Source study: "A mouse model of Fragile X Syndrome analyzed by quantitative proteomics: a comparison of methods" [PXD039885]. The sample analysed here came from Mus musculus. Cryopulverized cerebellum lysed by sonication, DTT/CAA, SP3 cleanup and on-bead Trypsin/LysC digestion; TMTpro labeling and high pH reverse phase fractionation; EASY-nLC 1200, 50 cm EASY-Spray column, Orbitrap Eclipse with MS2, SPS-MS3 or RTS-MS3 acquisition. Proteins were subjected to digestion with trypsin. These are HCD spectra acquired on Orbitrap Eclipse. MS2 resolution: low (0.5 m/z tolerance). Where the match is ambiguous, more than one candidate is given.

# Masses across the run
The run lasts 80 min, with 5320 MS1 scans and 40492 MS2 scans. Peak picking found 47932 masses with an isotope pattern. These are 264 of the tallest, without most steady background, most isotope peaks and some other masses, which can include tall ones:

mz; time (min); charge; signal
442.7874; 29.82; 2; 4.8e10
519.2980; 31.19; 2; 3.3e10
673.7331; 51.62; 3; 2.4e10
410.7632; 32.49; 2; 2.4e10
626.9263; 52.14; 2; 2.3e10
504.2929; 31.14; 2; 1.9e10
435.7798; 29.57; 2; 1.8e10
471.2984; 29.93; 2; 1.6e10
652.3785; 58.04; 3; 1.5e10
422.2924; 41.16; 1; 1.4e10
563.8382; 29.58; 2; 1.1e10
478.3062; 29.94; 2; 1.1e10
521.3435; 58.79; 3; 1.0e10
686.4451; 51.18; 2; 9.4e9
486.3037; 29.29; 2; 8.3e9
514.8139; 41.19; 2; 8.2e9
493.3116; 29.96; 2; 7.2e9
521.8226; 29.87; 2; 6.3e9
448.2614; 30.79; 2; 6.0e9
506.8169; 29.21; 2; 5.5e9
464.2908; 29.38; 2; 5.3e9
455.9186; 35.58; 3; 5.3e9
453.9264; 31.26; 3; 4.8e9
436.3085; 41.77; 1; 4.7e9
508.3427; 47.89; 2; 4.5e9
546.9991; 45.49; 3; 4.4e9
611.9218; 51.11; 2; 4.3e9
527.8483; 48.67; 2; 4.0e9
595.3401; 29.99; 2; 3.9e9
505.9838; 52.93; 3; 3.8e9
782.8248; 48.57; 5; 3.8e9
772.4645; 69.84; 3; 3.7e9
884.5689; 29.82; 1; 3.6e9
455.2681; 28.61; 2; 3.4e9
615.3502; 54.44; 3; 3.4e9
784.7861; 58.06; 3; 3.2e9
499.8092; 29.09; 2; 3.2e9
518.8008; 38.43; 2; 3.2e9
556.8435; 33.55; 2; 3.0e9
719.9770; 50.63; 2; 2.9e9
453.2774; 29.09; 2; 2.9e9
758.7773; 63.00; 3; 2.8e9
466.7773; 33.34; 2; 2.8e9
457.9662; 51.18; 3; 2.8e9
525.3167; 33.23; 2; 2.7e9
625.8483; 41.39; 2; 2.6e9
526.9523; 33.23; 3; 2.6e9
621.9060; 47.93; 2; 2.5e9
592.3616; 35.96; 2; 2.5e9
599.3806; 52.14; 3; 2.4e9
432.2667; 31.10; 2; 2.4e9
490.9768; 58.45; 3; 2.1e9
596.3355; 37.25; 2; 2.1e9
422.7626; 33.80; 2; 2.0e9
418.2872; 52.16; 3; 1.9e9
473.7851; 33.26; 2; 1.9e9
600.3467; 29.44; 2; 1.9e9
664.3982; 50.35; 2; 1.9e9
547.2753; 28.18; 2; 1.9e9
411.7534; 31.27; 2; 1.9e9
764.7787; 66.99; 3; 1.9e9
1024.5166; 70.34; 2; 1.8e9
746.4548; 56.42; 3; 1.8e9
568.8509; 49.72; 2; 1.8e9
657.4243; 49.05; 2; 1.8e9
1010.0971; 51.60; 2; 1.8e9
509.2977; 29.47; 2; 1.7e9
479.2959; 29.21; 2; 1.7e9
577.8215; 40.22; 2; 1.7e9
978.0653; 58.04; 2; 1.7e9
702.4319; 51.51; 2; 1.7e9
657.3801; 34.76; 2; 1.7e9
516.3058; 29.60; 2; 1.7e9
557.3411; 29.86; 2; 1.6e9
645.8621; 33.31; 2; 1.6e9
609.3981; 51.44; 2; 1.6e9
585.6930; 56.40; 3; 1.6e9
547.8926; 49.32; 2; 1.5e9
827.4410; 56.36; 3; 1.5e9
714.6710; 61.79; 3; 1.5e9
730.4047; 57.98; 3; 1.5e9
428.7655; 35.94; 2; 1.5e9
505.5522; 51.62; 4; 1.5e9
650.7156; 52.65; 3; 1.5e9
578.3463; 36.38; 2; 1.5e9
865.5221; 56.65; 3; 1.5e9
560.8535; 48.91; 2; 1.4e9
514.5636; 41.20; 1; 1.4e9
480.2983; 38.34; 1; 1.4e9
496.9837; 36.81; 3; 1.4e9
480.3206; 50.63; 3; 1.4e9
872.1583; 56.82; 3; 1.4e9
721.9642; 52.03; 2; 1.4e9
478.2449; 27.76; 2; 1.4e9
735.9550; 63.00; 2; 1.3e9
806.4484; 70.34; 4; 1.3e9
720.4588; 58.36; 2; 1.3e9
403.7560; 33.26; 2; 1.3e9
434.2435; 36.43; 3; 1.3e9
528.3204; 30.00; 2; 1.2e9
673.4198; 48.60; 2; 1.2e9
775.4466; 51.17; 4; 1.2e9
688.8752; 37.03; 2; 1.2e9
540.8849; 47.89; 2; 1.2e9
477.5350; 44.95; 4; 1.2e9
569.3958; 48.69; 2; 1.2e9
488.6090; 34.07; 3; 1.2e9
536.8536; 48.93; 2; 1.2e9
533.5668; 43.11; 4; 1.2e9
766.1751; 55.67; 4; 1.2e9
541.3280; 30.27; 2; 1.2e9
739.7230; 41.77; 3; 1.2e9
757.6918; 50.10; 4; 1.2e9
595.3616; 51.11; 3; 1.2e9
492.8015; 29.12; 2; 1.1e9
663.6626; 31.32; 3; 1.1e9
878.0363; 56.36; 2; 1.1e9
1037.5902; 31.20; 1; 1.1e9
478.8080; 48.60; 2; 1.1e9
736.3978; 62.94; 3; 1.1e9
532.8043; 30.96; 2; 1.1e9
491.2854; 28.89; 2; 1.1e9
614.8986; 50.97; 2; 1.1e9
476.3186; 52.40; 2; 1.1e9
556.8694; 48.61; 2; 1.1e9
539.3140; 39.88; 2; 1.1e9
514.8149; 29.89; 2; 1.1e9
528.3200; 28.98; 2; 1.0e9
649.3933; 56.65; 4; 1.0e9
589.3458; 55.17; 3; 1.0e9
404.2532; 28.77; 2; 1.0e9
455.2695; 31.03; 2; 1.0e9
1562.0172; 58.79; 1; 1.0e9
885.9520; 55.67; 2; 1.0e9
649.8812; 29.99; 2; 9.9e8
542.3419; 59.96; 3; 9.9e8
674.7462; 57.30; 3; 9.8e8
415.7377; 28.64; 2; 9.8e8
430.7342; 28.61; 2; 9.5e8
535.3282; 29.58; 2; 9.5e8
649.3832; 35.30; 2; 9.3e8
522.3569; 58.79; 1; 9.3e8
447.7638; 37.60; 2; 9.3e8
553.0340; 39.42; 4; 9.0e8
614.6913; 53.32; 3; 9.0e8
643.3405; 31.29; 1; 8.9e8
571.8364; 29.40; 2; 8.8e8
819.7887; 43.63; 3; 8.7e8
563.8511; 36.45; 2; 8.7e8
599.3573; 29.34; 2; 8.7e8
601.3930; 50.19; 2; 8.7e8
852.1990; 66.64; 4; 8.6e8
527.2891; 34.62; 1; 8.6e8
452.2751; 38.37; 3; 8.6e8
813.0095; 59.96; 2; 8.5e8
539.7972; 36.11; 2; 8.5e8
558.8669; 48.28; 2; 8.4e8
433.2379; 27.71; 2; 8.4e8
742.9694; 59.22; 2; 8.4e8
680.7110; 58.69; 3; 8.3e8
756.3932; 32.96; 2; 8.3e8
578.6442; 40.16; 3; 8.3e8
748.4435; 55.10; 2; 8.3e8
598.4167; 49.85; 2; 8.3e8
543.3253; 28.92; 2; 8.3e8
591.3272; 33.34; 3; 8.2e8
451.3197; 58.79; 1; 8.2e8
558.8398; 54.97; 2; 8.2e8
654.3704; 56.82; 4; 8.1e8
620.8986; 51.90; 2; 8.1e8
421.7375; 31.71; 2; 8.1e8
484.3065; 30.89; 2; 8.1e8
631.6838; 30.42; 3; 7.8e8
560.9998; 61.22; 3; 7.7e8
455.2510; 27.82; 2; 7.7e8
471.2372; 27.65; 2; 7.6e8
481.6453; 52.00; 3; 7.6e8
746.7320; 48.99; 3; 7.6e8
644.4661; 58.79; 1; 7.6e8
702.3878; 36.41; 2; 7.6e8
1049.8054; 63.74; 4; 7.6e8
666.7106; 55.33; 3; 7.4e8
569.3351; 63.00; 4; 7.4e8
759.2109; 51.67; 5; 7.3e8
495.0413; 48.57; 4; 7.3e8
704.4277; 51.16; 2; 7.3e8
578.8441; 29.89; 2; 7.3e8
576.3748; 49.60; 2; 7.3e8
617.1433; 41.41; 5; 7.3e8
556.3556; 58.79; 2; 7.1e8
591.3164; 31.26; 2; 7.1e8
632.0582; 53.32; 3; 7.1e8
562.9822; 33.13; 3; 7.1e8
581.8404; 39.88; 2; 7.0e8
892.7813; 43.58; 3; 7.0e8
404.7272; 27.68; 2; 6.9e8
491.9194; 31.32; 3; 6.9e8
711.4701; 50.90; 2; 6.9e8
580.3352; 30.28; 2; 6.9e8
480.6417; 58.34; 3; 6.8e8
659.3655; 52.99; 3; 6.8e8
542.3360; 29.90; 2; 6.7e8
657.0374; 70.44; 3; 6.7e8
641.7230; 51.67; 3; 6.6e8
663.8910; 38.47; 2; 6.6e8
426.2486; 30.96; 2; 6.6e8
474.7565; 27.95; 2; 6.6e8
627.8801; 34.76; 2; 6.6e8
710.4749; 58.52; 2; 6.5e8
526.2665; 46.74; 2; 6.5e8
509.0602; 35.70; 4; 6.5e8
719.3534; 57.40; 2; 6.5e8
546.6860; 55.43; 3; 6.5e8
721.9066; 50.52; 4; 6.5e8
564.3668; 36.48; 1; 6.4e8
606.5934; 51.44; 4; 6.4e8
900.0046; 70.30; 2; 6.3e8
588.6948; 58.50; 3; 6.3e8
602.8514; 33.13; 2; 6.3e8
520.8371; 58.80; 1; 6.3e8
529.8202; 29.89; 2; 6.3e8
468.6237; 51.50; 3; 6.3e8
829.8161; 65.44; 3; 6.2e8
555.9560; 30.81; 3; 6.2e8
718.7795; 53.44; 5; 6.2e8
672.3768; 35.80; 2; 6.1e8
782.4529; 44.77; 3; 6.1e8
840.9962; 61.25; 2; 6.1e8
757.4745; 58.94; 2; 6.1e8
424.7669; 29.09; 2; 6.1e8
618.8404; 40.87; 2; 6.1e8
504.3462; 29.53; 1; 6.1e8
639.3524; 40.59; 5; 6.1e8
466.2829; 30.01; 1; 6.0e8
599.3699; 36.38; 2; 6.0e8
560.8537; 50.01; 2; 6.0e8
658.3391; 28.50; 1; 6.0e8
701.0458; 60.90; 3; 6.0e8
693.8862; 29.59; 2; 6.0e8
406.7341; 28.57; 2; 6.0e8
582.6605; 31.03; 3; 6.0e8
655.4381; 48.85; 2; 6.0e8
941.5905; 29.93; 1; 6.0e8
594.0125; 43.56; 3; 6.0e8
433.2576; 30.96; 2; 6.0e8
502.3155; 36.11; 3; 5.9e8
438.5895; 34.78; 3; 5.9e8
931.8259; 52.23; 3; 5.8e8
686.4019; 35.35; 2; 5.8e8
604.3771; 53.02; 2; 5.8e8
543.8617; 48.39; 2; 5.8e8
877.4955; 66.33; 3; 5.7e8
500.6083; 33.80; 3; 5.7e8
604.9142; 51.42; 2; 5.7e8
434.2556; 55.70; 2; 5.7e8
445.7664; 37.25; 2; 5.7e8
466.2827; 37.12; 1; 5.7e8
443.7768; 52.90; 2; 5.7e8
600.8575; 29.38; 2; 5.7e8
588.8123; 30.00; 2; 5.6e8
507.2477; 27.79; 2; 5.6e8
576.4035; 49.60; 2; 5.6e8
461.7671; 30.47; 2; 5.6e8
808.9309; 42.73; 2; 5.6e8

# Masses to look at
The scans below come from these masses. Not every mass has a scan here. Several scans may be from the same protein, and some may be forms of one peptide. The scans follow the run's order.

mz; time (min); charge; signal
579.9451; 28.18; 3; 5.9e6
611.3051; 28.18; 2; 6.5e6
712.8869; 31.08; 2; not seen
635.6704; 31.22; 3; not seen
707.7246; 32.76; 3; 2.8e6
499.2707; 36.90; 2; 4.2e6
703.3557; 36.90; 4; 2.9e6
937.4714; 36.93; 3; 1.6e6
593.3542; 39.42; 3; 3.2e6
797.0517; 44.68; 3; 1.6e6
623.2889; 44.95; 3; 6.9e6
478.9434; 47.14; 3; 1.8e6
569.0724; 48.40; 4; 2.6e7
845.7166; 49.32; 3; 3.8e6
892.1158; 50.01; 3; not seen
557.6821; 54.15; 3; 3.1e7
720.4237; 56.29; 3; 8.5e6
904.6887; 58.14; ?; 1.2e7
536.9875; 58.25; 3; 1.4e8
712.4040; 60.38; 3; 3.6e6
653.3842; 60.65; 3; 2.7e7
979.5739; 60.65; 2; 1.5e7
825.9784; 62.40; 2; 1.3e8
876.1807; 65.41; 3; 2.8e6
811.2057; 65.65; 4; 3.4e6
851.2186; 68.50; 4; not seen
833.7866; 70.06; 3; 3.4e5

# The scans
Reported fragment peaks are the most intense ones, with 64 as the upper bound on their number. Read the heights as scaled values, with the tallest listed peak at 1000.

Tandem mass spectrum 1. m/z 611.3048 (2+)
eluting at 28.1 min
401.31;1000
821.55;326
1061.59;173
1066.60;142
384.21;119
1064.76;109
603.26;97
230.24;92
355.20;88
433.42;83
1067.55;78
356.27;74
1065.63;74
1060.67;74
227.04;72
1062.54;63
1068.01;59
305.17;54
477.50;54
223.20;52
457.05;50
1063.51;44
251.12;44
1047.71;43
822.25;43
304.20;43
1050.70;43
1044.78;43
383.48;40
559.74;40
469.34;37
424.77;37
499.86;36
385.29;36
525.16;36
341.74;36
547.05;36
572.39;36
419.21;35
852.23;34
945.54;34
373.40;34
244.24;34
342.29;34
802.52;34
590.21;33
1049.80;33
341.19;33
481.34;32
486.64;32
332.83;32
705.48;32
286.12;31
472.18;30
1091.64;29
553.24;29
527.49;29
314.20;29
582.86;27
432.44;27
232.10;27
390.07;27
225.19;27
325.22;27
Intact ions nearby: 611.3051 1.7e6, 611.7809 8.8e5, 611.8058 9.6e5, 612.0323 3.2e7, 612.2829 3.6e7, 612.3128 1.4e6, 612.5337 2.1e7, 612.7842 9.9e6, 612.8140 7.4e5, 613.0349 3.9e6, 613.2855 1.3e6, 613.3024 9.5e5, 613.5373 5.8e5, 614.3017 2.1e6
Explained peaks: 304.20 -> y2 +ER, 401.31 -> y3 +P, 433.42 -> b1 +(+304.21)-Q, 821.55 -> b5, 1047.71 -> b7 +PE, 384.21 -> y3-NH3, 385.29 -> y3-NH3 M+1
Peptide: (+304.21)-QGESDPER (0.50)

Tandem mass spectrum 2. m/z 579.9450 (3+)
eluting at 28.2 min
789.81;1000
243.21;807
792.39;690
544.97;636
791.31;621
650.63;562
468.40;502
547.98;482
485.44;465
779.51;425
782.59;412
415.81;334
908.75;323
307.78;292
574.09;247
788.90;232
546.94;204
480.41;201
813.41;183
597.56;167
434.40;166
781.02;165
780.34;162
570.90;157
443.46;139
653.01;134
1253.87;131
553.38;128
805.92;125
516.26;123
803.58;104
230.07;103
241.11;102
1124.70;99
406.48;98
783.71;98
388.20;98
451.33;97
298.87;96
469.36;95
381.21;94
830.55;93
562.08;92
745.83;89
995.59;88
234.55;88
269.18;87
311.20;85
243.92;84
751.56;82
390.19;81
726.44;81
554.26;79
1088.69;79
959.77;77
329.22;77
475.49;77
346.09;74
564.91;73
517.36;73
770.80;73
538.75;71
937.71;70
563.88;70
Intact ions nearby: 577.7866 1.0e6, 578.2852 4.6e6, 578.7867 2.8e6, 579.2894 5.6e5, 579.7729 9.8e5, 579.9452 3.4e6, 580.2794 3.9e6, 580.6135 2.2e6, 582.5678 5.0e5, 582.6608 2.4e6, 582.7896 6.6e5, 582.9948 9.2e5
Explained peaks: 485.44 -> y4, 307.78 -> y5 2+ +E, 830.55 -> y7 +SE, 415.81 -> y7 2+, 959.77 -> y8 +E, 480.41 -> y8 2+, 1088.69 -> y9 +E, 544.97 -> y9 2+, 653.01 -> y11 2+ +TD, 434.40 -> b1 +(+304.21)-E, 650.63 -> b3 +TD, 779.51 -> b4 +E, 995.59 -> b6 +ES, 1124.70 -> b7 +E, 782.59 -> b11 2+, 468.40 -> y4-NH3, 726.44 -> y6-NH3, 406.48 -> a1, 574.09 -> precursor-H2O 3+, 469.36 -> y4-NH3 M+1, 780.34 -> b4 M+1
Peptide: (+304.21)-ETDEESEEPGRR (0.99)

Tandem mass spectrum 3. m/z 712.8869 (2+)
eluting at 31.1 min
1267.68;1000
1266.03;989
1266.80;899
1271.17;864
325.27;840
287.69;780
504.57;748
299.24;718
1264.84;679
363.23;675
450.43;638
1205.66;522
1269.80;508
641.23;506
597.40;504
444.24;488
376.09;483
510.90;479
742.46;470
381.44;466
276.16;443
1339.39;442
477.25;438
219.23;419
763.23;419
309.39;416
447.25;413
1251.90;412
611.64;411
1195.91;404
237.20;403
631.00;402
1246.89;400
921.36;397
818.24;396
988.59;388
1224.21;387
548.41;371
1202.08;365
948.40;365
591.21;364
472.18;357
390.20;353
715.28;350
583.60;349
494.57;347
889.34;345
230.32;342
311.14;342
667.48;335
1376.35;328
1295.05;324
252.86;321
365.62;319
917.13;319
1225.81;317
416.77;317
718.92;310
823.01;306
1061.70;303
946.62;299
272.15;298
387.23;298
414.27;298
Explained peaks: 363.23 -> y3 +TSR, 477.25 -> y4 +N, 921.36 -> y8, 376.09 -> b1 +(+304.21)-A, 948.40 -> b6
Peptide: (+304.21)-AQITETNTSR (0.35)

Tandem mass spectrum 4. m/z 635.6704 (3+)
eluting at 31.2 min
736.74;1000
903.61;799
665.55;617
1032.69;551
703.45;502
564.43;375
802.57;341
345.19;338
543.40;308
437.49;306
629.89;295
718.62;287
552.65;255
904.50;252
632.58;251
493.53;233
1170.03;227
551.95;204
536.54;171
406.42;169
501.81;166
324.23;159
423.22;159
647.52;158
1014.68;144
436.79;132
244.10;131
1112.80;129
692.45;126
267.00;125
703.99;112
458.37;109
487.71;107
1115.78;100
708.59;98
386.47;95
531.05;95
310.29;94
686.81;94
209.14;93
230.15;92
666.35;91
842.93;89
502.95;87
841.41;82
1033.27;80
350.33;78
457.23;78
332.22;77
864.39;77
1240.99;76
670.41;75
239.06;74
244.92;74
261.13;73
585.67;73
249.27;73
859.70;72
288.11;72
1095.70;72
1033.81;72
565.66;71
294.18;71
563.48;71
Explained peaks: 345.19 -> y3 +GLR, 632.58 -> y6 +TGE, 703.45 -> y7 +A, 802.57 -> y8 +V, 903.61 -> y9 +T, 1032.69 -> y10 +E, 585.67 -> y11 2+ +H, 1240.99 -> y12 +A, 406.42 -> b1 +(+304.21)-T, 493.53 -> b2 +S, 564.43 -> b3 +A, 665.55 -> b4 +T, 736.74 -> b5 +A, 437.49 -> b6 2+ +H, 501.81 -> b7 2+ +E, 552.65 -> b8 2+ +T, 647.52 -> b4-H2O, 718.62 -> b5-H2O, 543.40 -> b8-H2O 2+, 536.54 -> a3, 708.59 -> a5, 629.89 -> precursor-H2O 3+, 666.35 -> b4 M+1, 904.50 -> y9 M+1
Peptide: (+304.21)-TSATAHETVATGEGLR (0.99)

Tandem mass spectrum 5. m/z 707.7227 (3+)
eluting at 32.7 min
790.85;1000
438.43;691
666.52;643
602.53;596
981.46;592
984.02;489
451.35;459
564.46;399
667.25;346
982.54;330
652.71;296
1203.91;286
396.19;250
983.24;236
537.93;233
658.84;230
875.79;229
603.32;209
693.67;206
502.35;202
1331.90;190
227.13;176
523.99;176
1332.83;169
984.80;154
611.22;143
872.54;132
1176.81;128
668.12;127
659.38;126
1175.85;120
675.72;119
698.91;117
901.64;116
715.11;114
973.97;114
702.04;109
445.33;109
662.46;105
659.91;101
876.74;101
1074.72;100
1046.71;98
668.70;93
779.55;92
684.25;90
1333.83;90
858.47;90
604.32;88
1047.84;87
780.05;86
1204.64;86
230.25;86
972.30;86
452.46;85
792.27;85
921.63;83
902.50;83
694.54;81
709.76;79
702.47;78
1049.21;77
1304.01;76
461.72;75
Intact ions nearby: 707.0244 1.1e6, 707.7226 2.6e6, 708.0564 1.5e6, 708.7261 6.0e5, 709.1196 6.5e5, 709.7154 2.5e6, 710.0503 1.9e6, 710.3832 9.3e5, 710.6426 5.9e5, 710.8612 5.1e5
Explained peaks: 451.35 -> y1 +K(+304.21), 564.46 -> y2 +L, 693.67 -> y3 +E, 790.85 -> y4 +P, 396.19 -> y4 2+, 461.72 -> b1 +(+304.21)-R, 875.79 -> b5, 438.43 -> b5 2+, 502.35 -> b6 2+ +Q, 1074.72 -> b7 +A, 537.93 -> b7 2+, 1203.91 -> b8 +E, 602.53 -> b8 2+, 1331.90 -> b9 +Q, 666.52 -> b9 2+, 715.11 -> b10 2+ +P, 779.55 -> b11 2+ +E, 1304.01 -> a9, 675.72 -> a3 or y3-H2O, 702.04 -> precursor-H2O 3+, 452.46 -> y1 M+1, 694.54 -> y3 M+1, 876.74 -> b5 M+1, 1332.83 -> b9 M+1
Peptide: (+304.21)-RQNGDQAEQPELK(+304.21) (0.99)

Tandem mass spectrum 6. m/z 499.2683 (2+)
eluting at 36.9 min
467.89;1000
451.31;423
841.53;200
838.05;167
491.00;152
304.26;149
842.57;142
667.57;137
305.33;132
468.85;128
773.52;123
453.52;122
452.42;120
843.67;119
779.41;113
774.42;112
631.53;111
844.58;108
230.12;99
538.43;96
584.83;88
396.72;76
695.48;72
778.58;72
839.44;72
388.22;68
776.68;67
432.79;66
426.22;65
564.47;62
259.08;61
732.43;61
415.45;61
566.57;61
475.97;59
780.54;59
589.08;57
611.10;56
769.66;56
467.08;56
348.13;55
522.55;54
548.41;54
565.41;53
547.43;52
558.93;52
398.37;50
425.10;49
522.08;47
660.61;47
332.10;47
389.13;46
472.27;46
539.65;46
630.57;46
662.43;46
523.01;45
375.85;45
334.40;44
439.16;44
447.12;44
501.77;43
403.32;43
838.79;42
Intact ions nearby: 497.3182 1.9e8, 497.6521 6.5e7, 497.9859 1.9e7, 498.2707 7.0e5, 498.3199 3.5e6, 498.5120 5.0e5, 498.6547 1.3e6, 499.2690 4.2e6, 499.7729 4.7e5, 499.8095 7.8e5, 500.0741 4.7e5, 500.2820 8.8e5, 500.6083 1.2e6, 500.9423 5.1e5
Explained peaks: 451.31 -> y1 +K(+304.21), 522.55 -> y2 +A, 332.10 -> b3 +(+42.01)-MAS, 304.26 -> a3, 452.42 -> y1 M+1
Peptide: (+42.01)-MASSGAK(+304.21) (0.85)

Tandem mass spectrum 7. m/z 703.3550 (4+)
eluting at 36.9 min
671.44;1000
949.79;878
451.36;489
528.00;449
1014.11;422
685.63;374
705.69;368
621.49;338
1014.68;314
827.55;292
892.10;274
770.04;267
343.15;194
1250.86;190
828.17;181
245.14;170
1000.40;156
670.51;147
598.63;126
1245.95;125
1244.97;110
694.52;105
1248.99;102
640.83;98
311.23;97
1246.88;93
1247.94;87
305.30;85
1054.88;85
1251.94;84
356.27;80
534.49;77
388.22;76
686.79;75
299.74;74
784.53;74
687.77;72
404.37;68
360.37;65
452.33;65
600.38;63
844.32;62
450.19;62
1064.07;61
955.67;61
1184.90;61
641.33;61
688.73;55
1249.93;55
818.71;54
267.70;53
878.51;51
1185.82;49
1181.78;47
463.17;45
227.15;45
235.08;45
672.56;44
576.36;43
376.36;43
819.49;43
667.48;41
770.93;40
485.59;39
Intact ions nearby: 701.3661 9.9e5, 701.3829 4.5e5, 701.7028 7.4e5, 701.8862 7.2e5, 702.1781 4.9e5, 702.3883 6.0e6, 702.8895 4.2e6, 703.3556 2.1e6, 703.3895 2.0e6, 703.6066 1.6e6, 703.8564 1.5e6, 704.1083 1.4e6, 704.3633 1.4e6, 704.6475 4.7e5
Explained peaks: 451.36 -> y1 +K(+304.21), 598.63 -> y2 +M(+15.99), 685.63 -> y3 +S, 784.53 -> y4 +V, 404.37 -> b1 +(+304.21)-V, 528.00 -> b7 2+, 641.33 -> b9 2+ +PE, 705.69 -> b10 2+ +E, 770.04 -> b11 2+ +E, 827.55 -> b12 2+ +D, 892.10 -> b13 2+ +E, 949.79 -> b14 2+ +D, 1014.11 -> b15 2+ +E, 667.48 -> y3-H2O, 818.71 -> b12-H2O 2+, 376.36 -> a1, 1054.88 -> b7 or b16-H2O 2+, 452.33 -> y1 M+1, 686.79 -> y3 M+1
Peptide: (+304.21)-VPRPTAQPEEEDEDEVSM(+15.99)K(+304.21) (0.99)

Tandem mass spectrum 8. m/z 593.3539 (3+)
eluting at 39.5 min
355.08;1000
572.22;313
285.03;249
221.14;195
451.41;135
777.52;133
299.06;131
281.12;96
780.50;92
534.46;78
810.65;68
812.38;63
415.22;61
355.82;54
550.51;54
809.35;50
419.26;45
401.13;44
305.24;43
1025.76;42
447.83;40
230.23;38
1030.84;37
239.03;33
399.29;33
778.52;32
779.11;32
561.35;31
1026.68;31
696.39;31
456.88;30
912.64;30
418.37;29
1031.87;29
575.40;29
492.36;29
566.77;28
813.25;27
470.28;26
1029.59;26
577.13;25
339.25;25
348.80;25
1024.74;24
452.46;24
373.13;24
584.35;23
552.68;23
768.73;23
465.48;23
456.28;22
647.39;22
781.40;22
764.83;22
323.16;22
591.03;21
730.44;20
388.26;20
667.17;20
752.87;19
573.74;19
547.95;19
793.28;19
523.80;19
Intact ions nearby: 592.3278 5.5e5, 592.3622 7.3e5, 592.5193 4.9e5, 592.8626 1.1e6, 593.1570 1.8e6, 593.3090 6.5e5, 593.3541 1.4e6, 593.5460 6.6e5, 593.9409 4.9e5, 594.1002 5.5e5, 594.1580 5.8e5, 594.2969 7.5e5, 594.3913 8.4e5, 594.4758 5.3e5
Explained peaks: no assignments
Peptide: no peptide assigned

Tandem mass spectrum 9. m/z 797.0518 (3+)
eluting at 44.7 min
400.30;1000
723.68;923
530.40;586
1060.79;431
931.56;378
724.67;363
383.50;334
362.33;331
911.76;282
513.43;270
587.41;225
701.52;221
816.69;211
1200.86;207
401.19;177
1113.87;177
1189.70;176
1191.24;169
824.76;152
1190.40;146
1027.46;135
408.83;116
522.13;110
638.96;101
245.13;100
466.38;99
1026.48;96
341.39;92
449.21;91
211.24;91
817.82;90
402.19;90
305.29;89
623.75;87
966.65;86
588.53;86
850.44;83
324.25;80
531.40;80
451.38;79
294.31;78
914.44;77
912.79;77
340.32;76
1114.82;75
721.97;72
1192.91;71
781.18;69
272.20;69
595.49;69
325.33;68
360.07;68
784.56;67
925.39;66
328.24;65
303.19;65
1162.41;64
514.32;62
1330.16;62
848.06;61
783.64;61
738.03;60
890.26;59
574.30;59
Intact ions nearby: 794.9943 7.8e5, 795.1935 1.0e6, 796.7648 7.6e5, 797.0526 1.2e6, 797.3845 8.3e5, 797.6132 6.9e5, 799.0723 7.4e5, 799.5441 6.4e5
Explained peaks: 303.19 -> y3 +GAR, 400.30 -> y4 +P, 513.43 -> y5 +L, 723.68 -> y7 +PL, 824.76 -> y8 +T, 911.76 -> y9 +S, 1026.48 -> y10 +D, 1113.87 -> y11 +S, 1200.86 -> y12 +S, 362.33 -> b1 +(+304.21)-G, 530.40 -> b3 +PA, 587.41 -> b4 +G, 701.52 -> b5 +N, 816.69 -> b6 +D, 408.83 -> b6 2+, 931.56 -> b7 +D, 466.38 -> b7 2+, 1060.79 -> b8 +E, 1189.70 -> b9 +E, 638.96 -> b10 2+ +S, 783.64 -> b13 2+ +SDS, 914.44 -> b7-NH3, 401.19 -> y4 M+1, 514.32 -> y5 M+1, 531.40 -> b3 M+1, 588.53 -> b4 M+1, 724.67 -> y7 M+1, 817.82 -> b6 M+1, 912.79 -> y9 M+1, 1114.82 -> y11 M+1
Peptide: (+304.21)-GPAGNDDEESSDSTPLLPGAR (0.99)

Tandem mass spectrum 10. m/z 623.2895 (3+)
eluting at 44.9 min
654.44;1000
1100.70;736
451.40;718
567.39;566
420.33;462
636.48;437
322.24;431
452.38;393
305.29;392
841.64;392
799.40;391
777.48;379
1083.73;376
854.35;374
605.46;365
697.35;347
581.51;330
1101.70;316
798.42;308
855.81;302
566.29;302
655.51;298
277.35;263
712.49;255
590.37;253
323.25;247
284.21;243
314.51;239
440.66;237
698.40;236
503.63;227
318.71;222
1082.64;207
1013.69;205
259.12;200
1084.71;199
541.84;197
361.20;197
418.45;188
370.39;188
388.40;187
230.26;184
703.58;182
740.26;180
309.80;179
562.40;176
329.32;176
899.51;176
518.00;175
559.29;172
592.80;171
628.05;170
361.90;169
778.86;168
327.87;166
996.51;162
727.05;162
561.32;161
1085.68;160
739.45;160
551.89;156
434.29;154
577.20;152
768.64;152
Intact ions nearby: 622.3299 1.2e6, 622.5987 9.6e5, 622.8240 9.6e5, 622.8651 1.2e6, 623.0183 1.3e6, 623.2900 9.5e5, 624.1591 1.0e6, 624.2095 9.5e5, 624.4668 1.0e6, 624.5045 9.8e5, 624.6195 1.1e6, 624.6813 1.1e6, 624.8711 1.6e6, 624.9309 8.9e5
Explained peaks: 322.24 -> y2 +FR, 451.40 -> y3 +E, 566.29 -> y4 +D, 697.35 -> y5 +M, 798.42 -> y6 +T, 899.51 -> y7 +T, 420.33 -> b1 +(+304.21)-D, 567.39 -> b2 +M(+15.99), 654.44 -> b3 +S, 854.35 -> b5 +IS, 434.29 -> y3-NH3, 996.51 -> y8-NH3, 739.45 -> a4, 655.51 -> b3 M+1
Peptide: (+304.21)-DM(+15.99)SISNTTMDEFR picked at isotope +1 (0.99)

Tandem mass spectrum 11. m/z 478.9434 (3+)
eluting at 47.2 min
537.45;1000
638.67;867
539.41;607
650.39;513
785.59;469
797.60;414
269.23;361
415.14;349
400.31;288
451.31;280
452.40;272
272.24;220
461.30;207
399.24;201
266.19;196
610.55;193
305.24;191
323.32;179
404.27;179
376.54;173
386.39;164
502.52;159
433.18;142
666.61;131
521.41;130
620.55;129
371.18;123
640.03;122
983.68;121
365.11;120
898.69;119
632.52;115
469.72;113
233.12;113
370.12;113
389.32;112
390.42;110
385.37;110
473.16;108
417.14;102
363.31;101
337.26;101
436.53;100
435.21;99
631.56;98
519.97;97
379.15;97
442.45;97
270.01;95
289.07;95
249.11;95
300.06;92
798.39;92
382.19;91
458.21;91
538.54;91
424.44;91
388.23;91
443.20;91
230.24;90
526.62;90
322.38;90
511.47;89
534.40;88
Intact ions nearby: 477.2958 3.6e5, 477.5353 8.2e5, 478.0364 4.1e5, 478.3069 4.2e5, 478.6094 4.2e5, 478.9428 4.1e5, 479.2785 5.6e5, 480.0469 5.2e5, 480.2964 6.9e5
Explained peaks: 272.24 -> y2 +PR, 400.31 -> y3 +Q, 537.45 -> y4 +H, 269.23 -> y4 2+, 650.39 -> y5 +I, 797.60 -> y6 +F, 399.24 -> y6 2+, 983.68 -> y8 +SV, 539.41 -> b2 +(+304.21)-FS, 638.67 -> b3 +V, 785.59 -> b4 +F, 898.69 -> b5 +I, 521.41 -> b2-H2O, 424.44 -> a1, 511.47 -> a2, 473.16 -> precursor-H2O 3+, 538.54 -> y4 M+1
Peptide: (+304.21)-FSVFIHQPR (0.99)

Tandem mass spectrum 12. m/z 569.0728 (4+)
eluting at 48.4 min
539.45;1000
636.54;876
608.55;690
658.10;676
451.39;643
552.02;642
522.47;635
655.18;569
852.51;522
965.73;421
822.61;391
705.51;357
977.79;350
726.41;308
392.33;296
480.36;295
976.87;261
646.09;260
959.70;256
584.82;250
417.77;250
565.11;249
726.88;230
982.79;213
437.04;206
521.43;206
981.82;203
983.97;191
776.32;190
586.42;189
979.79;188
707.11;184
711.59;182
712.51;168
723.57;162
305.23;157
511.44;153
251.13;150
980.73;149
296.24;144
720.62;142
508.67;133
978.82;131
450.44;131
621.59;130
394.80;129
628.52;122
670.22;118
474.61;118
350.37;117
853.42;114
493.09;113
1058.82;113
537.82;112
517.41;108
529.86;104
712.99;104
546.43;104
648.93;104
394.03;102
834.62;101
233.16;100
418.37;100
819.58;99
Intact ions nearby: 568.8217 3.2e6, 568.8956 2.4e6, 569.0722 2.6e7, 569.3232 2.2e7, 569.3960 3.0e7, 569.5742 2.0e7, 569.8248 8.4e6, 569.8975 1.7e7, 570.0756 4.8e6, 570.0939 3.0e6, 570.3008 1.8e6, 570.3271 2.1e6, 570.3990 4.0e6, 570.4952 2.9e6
Explained peaks: 451.39 -> y1 +K(+304.21), 522.47 -> y2 +A, 822.61 -> y4 +WN, 959.70 -> y5 +H, 480.36 -> y5 2+, 1058.82 -> y6 +V, 586.42 -> y7 2+ +L, 655.18 -> y8 2+ +H, 711.59 -> y9 2+ +L, 776.32 -> y10 2+ +E, 392.33 -> b1 +(+304.21)-S, 539.45 -> b2 +F, 723.57 -> b4 +PS, 852.51 -> b5 +E, 965.73 -> b6 +L, 552.02 -> b7 2+ +H, 658.10 -> b9 2+ +LV, 726.41 -> b10 2+ +H, 521.43 -> b2-H2O, 705.51 -> b4-H2O, 511.44 -> a2, 608.55 -> b8 2+ or a3, 636.54 -> y3 or b3, 819.58 -> b11 2+ or y11 2+, 853.42 -> b5 M+1
Peptide: (+304.21)-SFPSELHLVHWNAK(+304.21) (0.99)

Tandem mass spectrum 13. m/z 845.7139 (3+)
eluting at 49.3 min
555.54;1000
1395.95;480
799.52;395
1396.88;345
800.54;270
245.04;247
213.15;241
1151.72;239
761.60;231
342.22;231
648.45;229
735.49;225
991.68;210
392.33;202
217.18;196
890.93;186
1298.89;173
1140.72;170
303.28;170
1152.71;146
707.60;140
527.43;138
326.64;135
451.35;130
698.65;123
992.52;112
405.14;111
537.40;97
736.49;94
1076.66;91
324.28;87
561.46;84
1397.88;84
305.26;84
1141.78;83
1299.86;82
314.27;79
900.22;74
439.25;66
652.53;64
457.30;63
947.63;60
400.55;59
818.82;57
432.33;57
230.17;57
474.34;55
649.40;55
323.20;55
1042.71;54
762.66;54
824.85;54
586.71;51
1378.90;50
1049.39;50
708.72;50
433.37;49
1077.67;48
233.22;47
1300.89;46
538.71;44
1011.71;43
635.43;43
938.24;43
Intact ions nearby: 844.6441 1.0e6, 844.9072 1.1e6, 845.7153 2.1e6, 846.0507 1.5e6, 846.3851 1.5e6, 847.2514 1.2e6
Explained peaks: 303.28 -> y2 +QR, 432.33 -> y3 +E, 561.46 -> y4 +E, 648.45 -> y5 +S, 761.60 -> y6 +L, 991.68 -> y8 +TE, 1151.72 -> y9 +C(+57.02), 1298.89 -> y10 +F, 1395.95 -> y11 +P, 698.65 -> y11 2+, 392.33 -> b1 +(+304.21)-S, 555.54 -> b2 +Y, 652.53 -> b3 +P, 799.52 -> b4 +M(+15.99), 1011.71 -> b6 +PD, 1140.72 -> b7 +E, 537.40 -> b2-H2O, 527.43 -> a2, 649.40 -> y5 M+1, 762.66 -> y6 M+1, 992.52 -> y8 M+1, 1141.78 -> b7 M+1, 1152.71 -> y9 M+1, 1299.86 -> y10 M+1, 1396.88 -> y11 M+1
Peptide: (+304.21)-SYPM(+15.99)PDEPFC(+57.02)TELSEEQR (0.99)

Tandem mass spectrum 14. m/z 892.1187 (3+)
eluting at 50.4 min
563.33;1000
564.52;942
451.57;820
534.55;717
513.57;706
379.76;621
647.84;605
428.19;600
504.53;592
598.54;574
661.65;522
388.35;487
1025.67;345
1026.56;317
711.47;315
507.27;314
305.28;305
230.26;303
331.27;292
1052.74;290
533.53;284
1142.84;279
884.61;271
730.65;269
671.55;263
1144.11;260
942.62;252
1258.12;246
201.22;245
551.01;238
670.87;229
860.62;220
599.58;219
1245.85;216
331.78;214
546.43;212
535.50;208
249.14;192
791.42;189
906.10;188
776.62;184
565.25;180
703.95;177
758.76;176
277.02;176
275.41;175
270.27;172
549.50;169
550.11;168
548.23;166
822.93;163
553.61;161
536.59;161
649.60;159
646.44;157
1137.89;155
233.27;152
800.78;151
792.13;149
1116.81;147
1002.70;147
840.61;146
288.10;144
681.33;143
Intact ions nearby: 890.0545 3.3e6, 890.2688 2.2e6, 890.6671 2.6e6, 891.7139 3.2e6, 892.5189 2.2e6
Explained peaks: 451.57 -> y1 +K(+304.21), 598.54 -> y2 +M(+15.99), 711.47 -> y3 +I, 840.61 -> y4 +E, 1116.81 -> y6 +FE, 1245.85 -> y7 +E, 507.27 -> b2 +(+304.21)-DS, 661.65 -> b4 +GP, 942.62 -> b7 +PPS, 1142.84 -> b9 +TV, 546.43 -> b3-H2O, 1025.67 -> b8-H2O, 730.65 -> a5, 599.58 -> y2 M+1
Peptide: (+304.21)-DSGPPPSTVSEAEFEEIM(+15.99)K(+304.21) (0.99)

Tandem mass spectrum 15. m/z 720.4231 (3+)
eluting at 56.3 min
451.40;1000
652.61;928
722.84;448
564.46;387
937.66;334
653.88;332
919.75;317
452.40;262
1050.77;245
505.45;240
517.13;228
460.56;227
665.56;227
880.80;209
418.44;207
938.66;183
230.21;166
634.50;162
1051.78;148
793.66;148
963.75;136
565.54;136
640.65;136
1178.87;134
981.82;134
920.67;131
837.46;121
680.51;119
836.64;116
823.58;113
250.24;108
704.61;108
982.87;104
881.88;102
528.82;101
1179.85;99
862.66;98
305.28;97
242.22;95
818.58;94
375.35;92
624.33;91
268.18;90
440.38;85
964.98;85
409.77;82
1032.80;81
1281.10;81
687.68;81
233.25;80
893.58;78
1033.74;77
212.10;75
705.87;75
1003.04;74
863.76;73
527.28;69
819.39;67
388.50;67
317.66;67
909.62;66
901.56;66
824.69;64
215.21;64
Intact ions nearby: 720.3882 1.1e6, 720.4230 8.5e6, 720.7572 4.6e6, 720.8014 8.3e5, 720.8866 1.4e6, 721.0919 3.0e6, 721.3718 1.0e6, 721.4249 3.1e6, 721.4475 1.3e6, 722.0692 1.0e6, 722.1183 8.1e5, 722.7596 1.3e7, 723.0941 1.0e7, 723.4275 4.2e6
Explained peaks: 451.40 -> y1 +K(+304.21), 564.46 -> y2 +L, 665.56 -> y3 +T, 722.84 -> y4 +G, 823.58 -> y5 +T, 880.80 -> y6 +G, 981.82 -> y7 +T, 418.44 -> b1 +(+304.21)-L, 505.45 -> b2 +S, 652.61 -> b3 +F, 836.64 -> b5 +PS, 937.66 -> b6 +T, 1050.77 -> b7 +L, 1178.87 -> b8 +Q, 640.65 -> b9 2+ +T, 704.61 -> y4-H2O, 634.50 -> b3-H2O, 818.58 -> b5-H2O, 919.75 -> b6-H2O, 517.13 -> b7-H2O 2+, 909.62 -> a6, 862.66 -> y6-H2O or y14-H2O 2+, 452.40 -> y1 M+1, 565.54 -> y2 M+1, 824.69 -> y5 M+1, 881.88 -> y6 M+1, 920.67 -> b6-H2O M+1, 938.66 -> b6 M+1, 982.87 -> y7 M+1, 1051.78 -> b7 M+1, 1179.85 -> b8 M+1
Peptide: (+304.21)-LSFPSTLQTGTGTLK(+304.21) (0.99)

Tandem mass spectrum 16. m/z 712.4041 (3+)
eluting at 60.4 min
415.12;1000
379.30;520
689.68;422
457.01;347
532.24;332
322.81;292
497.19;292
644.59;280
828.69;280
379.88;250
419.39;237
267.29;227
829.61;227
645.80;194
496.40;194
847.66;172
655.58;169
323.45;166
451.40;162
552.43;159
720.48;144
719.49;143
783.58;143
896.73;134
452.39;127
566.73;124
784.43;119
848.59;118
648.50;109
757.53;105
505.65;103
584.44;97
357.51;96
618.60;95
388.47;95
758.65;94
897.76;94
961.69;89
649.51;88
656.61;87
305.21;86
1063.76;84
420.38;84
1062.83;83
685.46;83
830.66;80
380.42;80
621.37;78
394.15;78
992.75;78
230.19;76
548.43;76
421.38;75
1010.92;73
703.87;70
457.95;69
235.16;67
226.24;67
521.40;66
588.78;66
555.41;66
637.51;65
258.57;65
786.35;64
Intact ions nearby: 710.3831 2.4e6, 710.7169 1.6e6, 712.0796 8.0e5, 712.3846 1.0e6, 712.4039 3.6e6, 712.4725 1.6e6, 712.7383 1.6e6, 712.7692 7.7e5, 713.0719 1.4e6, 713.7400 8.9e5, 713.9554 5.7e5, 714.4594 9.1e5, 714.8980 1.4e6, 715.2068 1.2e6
Explained peaks: 648.50 -> y5, 719.49 -> y6 +A, 847.66 -> y7 +Q, 419.39 -> b1 +(+304.21)-N, 644.59 -> b3 +PQ, 757.53 -> b4 +L, 379.30 -> b4 2+, 828.69 -> b5 +A, 415.12 -> b5 2+, 1062.83 -> b7 +YA, 532.24 -> b7 2+, 588.78 -> b8 2+ +L, 420.38 -> b1 M+1, 848.59 -> y7 M+1
Peptide: (+304.21)-NPQLAYALLQAQVVM(+15.99)R (0.99)

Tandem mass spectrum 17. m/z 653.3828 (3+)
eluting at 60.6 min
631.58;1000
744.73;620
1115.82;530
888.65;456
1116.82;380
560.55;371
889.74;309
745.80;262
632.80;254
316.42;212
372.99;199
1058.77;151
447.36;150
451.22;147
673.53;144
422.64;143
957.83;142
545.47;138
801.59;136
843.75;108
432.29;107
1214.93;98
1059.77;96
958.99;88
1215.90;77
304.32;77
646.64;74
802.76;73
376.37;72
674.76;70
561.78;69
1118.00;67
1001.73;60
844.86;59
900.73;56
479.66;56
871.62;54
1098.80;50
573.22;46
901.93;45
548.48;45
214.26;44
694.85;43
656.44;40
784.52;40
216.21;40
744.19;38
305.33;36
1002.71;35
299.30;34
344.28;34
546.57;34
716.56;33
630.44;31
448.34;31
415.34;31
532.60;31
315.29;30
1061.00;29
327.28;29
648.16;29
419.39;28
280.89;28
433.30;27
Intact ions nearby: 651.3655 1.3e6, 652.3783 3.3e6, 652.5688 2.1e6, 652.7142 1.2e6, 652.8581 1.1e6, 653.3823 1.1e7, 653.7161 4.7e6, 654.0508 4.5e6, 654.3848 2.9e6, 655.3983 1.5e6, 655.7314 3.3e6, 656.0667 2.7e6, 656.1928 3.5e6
Explained peaks: 304.32 -> y2 +ER, 432.29 -> y3 +Q, 545.47 -> y4 +L, 673.53 -> y5 +Q, 801.59 -> y6 +Q, 888.65 -> y7 +S, 1001.73 -> y8 +I, 1058.77 -> y9 +G, 1115.82 -> y10 +G, 1214.93 -> y11 +V, 376.37 -> b1 +(+304.21)-A, 447.36 -> b2 +A, 560.55 -> b3 +I, 631.58 -> b4 +A, 316.42 -> b4 2+, 744.73 -> b5 +L, 372.99 -> b5 2+, 843.75 -> b6 +V, 422.64 -> b6 2+, 900.73 -> b7 +G, 451.22 -> b7 2+, 957.83 -> b8 +G, 479.66 -> b8 2+, 415.34 -> y3-NH3, 784.52 -> y6-NH3, 871.62 -> y7-NH3, 419.39 -> a2, 532.60 -> a3, 433.30 -> y3 M+1, 448.34 -> b2 M+1, 546.57 -> y4 M+1, 745.80 -> b5 M+1, 802.76 -> y6 M+1, 844.86 -> b6 M+1, 889.74 -> y7 M+1, 958.99 -> b8 M+1, 1002.71 -> y8 M+1, 1059.77 -> y9 M+1, 1116.82 -> y10 M+1, 1215.90 -> y11 M+1
Peptide: (+304.21)-AAIALVGGISQQLQER (0.99)

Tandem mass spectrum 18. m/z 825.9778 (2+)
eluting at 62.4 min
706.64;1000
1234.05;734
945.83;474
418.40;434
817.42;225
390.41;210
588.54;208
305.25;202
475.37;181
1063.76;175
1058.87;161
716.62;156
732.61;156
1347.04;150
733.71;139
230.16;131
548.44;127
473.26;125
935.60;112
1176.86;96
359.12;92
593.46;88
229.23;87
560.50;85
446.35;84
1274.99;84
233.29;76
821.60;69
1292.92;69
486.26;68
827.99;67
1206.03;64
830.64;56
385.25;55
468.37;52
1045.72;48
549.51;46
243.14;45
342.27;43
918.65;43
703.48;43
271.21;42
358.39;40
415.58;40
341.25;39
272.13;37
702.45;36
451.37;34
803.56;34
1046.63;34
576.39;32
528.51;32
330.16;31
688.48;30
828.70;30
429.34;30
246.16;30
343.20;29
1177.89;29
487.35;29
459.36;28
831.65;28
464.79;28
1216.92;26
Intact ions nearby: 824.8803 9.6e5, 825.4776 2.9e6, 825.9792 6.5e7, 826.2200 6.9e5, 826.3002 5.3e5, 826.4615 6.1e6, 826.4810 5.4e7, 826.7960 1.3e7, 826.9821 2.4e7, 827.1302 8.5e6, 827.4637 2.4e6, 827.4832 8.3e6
Explained peaks: 246.16 -> y2 +AR, 446.35 -> y4 +SL, 593.46 -> y5 +F, 706.64 -> y6 +L, 821.60 -> y7 +D, 935.60 -> y8 +N, 468.37 -> y8 2+, 1063.76 -> y9 +Q, 1176.86 -> y10 +L, 1234.05 -> y11 +G, 418.40 -> b1 +(+304.21)-L, 475.37 -> b2 +G, 588.54 -> b3 +L, 716.62 -> b4 +Q, 830.64 -> b5 +N, 945.83 -> b6 +D, 1058.87 -> b7 +L, 1292.92 -> b9 +FS, 229.23 -> y2-NH3, 342.27 -> y3-NH3, 429.34 -> y4-NH3, 576.39 -> y5-NH3, 803.56 -> y7-H2O, 918.65 -> y8-NH3, 1045.72 -> y9-H2O, 1274.99 -> b9-H2O, 390.41 -> a1, 560.50 -> a3, 817.42 -> precursor-H2O 2+, 831.65 -> b5 M+1
Peptide: (+304.21)-LGLQNDLFSLAR (0.99)

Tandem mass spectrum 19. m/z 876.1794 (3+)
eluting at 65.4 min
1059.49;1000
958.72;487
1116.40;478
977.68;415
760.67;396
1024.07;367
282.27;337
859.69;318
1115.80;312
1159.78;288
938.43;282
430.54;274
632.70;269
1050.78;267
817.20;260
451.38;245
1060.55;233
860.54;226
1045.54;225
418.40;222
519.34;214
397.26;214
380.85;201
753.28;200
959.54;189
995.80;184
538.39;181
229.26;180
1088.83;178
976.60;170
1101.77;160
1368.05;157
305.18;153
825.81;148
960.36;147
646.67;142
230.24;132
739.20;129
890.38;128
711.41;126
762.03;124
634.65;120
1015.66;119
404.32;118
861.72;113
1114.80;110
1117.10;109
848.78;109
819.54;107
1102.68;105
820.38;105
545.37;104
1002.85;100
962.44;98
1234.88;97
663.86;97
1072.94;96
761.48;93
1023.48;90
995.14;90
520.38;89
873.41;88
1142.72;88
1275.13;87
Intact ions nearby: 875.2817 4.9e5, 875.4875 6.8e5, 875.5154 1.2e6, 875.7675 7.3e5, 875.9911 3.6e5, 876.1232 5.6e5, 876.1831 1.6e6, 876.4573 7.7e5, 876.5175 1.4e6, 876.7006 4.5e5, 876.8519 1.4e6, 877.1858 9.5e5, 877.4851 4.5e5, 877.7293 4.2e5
Explained peaks: 229.26 -> y2 +LP, 397.26 -> y4 +PA, 418.40 -> b1 +(+304.21)-L, 519.34 -> b2 +T, 632.70 -> b3 +I, 760.67 -> b4 +Q, 859.69 -> b5 +V, 958.72 -> b6 +V, 1368.05 -> b10, 753.28 -> b11 2+ +H, 817.20 -> b12 2+ +Q, 938.43 -> b14 2+ +IE, 995.14 -> b15 2+ +N, 1024.07 -> b16 2+ +G, 1059.49 -> b17 2+ +A, 1115.80 -> b18 2+ +L, 282.27 -> y3-H2O, 976.60 -> y10-H2O, 977.68 -> y10-NH3, 520.38 -> b2 M+1, 761.48 -> b4 M+1, 860.54 -> b5 M+1, 959.54 -> b6 M+1
Peptide: (+304.21)-LTIQVVPIQAHQIENGALPALP (0.99)

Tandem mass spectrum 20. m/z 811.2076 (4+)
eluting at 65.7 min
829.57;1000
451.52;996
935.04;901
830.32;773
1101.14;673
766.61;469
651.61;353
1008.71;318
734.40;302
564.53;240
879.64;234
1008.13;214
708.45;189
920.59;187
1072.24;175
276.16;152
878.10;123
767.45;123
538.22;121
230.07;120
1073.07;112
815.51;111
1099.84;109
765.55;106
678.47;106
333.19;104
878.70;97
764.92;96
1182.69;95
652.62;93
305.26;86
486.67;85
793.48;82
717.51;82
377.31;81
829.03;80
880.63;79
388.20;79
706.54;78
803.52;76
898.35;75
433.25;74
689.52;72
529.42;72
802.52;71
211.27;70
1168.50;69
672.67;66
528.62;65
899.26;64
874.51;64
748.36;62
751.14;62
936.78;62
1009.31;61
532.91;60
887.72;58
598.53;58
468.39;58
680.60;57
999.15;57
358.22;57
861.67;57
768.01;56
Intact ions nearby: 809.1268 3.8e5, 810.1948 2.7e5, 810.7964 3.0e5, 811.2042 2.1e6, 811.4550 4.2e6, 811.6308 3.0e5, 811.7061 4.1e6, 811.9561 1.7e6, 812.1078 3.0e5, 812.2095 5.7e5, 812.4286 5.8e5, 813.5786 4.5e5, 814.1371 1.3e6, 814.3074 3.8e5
Explained peaks: 451.52 -> y1 +K(+304.21), 564.53 -> y2 +L, 651.61 -> y3 +S, 766.61 -> y4 +D, 879.64 -> y5 +I, 1099.84 -> y7 +GY, 678.47 -> b3 +(+304.21)-QMN, 708.45 -> b10 2+, 829.57 -> b12 2+ +LE, 878.10 -> b13 2+ +P, 1008.13 -> b15 2+ +IF, 1072.24 -> b16 2+ +Q, 861.67 -> y5-H2O, 999.15 -> b15-H2O 2+, 652.62 -> y3 M+1, 767.45 -> y4 M+1, 880.63 -> y5 M+1
Peptide: (+304.21)-QMNVGTRPINLEPIFQGYIDSLK(+304.21) (0.90)

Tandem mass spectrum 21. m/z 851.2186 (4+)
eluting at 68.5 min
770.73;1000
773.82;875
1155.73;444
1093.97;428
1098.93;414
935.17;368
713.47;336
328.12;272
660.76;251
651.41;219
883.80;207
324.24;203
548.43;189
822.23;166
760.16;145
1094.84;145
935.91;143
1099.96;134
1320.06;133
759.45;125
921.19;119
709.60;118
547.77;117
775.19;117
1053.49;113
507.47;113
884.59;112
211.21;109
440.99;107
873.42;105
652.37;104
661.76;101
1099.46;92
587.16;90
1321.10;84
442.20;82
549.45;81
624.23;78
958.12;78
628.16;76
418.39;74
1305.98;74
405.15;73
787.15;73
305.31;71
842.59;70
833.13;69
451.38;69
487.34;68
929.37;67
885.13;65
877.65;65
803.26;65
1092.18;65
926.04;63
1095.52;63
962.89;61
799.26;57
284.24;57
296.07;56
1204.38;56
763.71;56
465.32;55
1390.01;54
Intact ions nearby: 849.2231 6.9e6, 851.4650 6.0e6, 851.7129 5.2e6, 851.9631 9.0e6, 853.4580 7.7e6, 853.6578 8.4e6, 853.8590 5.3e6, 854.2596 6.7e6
Explained peaks: 713.47 -> y6, 770.73 -> y7 +G, 883.80 -> y8 +L, 1093.97 -> y10 +PL, 547.77 -> y10 2+, 929.37 -> y17 2+, 962.89 -> b6, 587.16 -> b8 2+ +PL, 1320.06 -> b9 +F, 660.76 -> b9 2+, 773.82 -> b11 2+ +PE, 822.23 -> b12 2+ +P, 935.17 -> b14 2+ +PE, 1098.93 -> b17 2+ +PDD, 1094.84 -> y10 M+1, 1321.10 -> b9 M+1
Peptide: (+304.21)-SGRPFLPLFPEPPEPDDLPLLGPEQLAR (0.90)

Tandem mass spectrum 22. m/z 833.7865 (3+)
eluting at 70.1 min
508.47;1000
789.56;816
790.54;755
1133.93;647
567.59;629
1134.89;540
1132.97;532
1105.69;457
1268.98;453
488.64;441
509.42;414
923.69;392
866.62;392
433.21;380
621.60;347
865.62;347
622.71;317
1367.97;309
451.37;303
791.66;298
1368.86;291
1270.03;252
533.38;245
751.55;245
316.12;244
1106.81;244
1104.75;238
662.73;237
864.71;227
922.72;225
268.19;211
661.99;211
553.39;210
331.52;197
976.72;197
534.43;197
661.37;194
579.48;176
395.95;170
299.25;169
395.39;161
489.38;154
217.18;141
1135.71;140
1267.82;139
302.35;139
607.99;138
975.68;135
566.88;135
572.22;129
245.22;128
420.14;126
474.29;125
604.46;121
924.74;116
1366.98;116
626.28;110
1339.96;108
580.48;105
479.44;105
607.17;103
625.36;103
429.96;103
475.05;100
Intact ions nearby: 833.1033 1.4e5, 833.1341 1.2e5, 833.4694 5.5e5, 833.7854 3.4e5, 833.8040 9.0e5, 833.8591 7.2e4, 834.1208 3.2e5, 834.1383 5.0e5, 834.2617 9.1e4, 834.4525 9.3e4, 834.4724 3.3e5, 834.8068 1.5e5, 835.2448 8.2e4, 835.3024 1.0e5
Explained peaks: 451.37 -> y1 +K(+304.21), 508.47 -> y2 +G, 579.48 -> y3 +A, 533.38 -> b2 +(+304.21)-LD, 604.46 -> b3 +A, 751.55 -> b4 +F, 864.71 -> b5 +I, 509.42 -> y2 M+1
Peptide: (+304.21)-LDAFIYDAAVLNYM(+15.99)AGK(+304.21) (0.75)

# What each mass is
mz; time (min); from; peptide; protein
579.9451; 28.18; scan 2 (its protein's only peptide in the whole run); (+304.21)-ETDEESEEPGRR; Bace1 (rests on one peptide)
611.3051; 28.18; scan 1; (+304.21)-QGESDPER (only a guess); Cul3, if the peptide is right
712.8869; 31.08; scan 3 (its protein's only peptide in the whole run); (+304.21)-AQITETNTSR (only a guess); Cdkl5, if the peptide is right (rests on one peptide)
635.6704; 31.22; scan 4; (+304.21)-TSATAHETVATGEGLR; Trim3
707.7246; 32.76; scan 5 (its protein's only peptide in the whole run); (+304.21)-RQNGDQAEQPELK(+304.21); Foxk2 (rests on one peptide)
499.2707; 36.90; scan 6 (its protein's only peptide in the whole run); (+42.01)-MASSGAK(+304.21); Akna (rests on one peptide)
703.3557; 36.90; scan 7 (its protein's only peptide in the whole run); (+304.21)-VPRPTAQPEEEDEDEVSM(+15.99)K(+304.21); Fkbp15 (rests on one peptide)
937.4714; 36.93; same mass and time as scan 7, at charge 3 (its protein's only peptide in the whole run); (+304.21)-VPRPTAQPEEEDEDEVSM(+15.99)K(+304.21); Fkbp15 (rests on one peptide)
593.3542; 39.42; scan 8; unlabelled; -
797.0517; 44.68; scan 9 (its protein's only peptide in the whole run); (+304.21)-GPAGNDDEESSDSTPLLPGAR; Slc17a5 (rests on one peptide)
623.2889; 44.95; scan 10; (+304.21)-DM(+15.99)SISNTTMDEFR picked at isotope +1; Cul3
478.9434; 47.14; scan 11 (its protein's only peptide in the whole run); (+304.21)-FSVFIHQPR; UPF0415 protein C7orf25 homolog (Q91WD4) (rests on one peptide)
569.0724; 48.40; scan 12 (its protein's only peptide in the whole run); (+304.21)-SFPSELHLVHWNAK(+304.21); Ca7 (rests on one peptide)
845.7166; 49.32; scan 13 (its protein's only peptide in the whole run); (+304.21)-SYPM(+15.99)PDEPFC(+57.02)TELSEEQR; Cox4i2 (rests on one peptide)
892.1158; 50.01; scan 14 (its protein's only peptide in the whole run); (+304.21)-DSGPPPSTVSEAEFEEIM(+15.99)K(+304.21); Cpsf7 (rests on one peptide)
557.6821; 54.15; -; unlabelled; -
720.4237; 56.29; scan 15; (+304.21)-LSFPSTLQTGTGTLK(+304.21); Npepps
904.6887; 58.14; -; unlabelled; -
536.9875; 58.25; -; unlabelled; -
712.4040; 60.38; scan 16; (+304.21)-NPQLAYALLQAQVVM(+15.99)R; Cstf2 (or a close relative)
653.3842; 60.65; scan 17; (+304.21)-AAIALVGGISQQLQER; Trim3
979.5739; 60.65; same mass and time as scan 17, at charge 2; (+304.21)-AAIALVGGISQQLQER; Trim3
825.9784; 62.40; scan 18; (+304.21)-LGLQNDLFSLAR; Npepps
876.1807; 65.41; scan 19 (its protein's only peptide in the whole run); (+304.21)-LTIQVVPIQAHQIENGALPALP; Gfap (rests on one peptide)
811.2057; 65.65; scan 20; (+304.21)-QMNVGTRPINLEPIFQGYIDSLK(+304.21); KRT2 of Homo sapiens (or a close relative), a contaminant
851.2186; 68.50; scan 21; (+304.21)-SGRPFLPLFPEPPEPDDLPLLGPEQLAR; Grin2c
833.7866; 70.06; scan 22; (+304.21)-LDAFIYDAAVLNYM(+15.99)AGK(+304.21) (uncertain); Grin2c, if the peptide is right

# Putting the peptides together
- Scans 4 and 17: 2 peptides of Tripartite motif-containing protein 3 (Trim3, Q9R1R2). These scans cover residues 178-193 and 318-333 of its 744 residues.
- Scans 15 and 18: 2 peptides of Puromycin-sensitive aminopeptidase (Npepps, Q11011). These scans cover residues 132-146 and 617-628 of its 920 residues.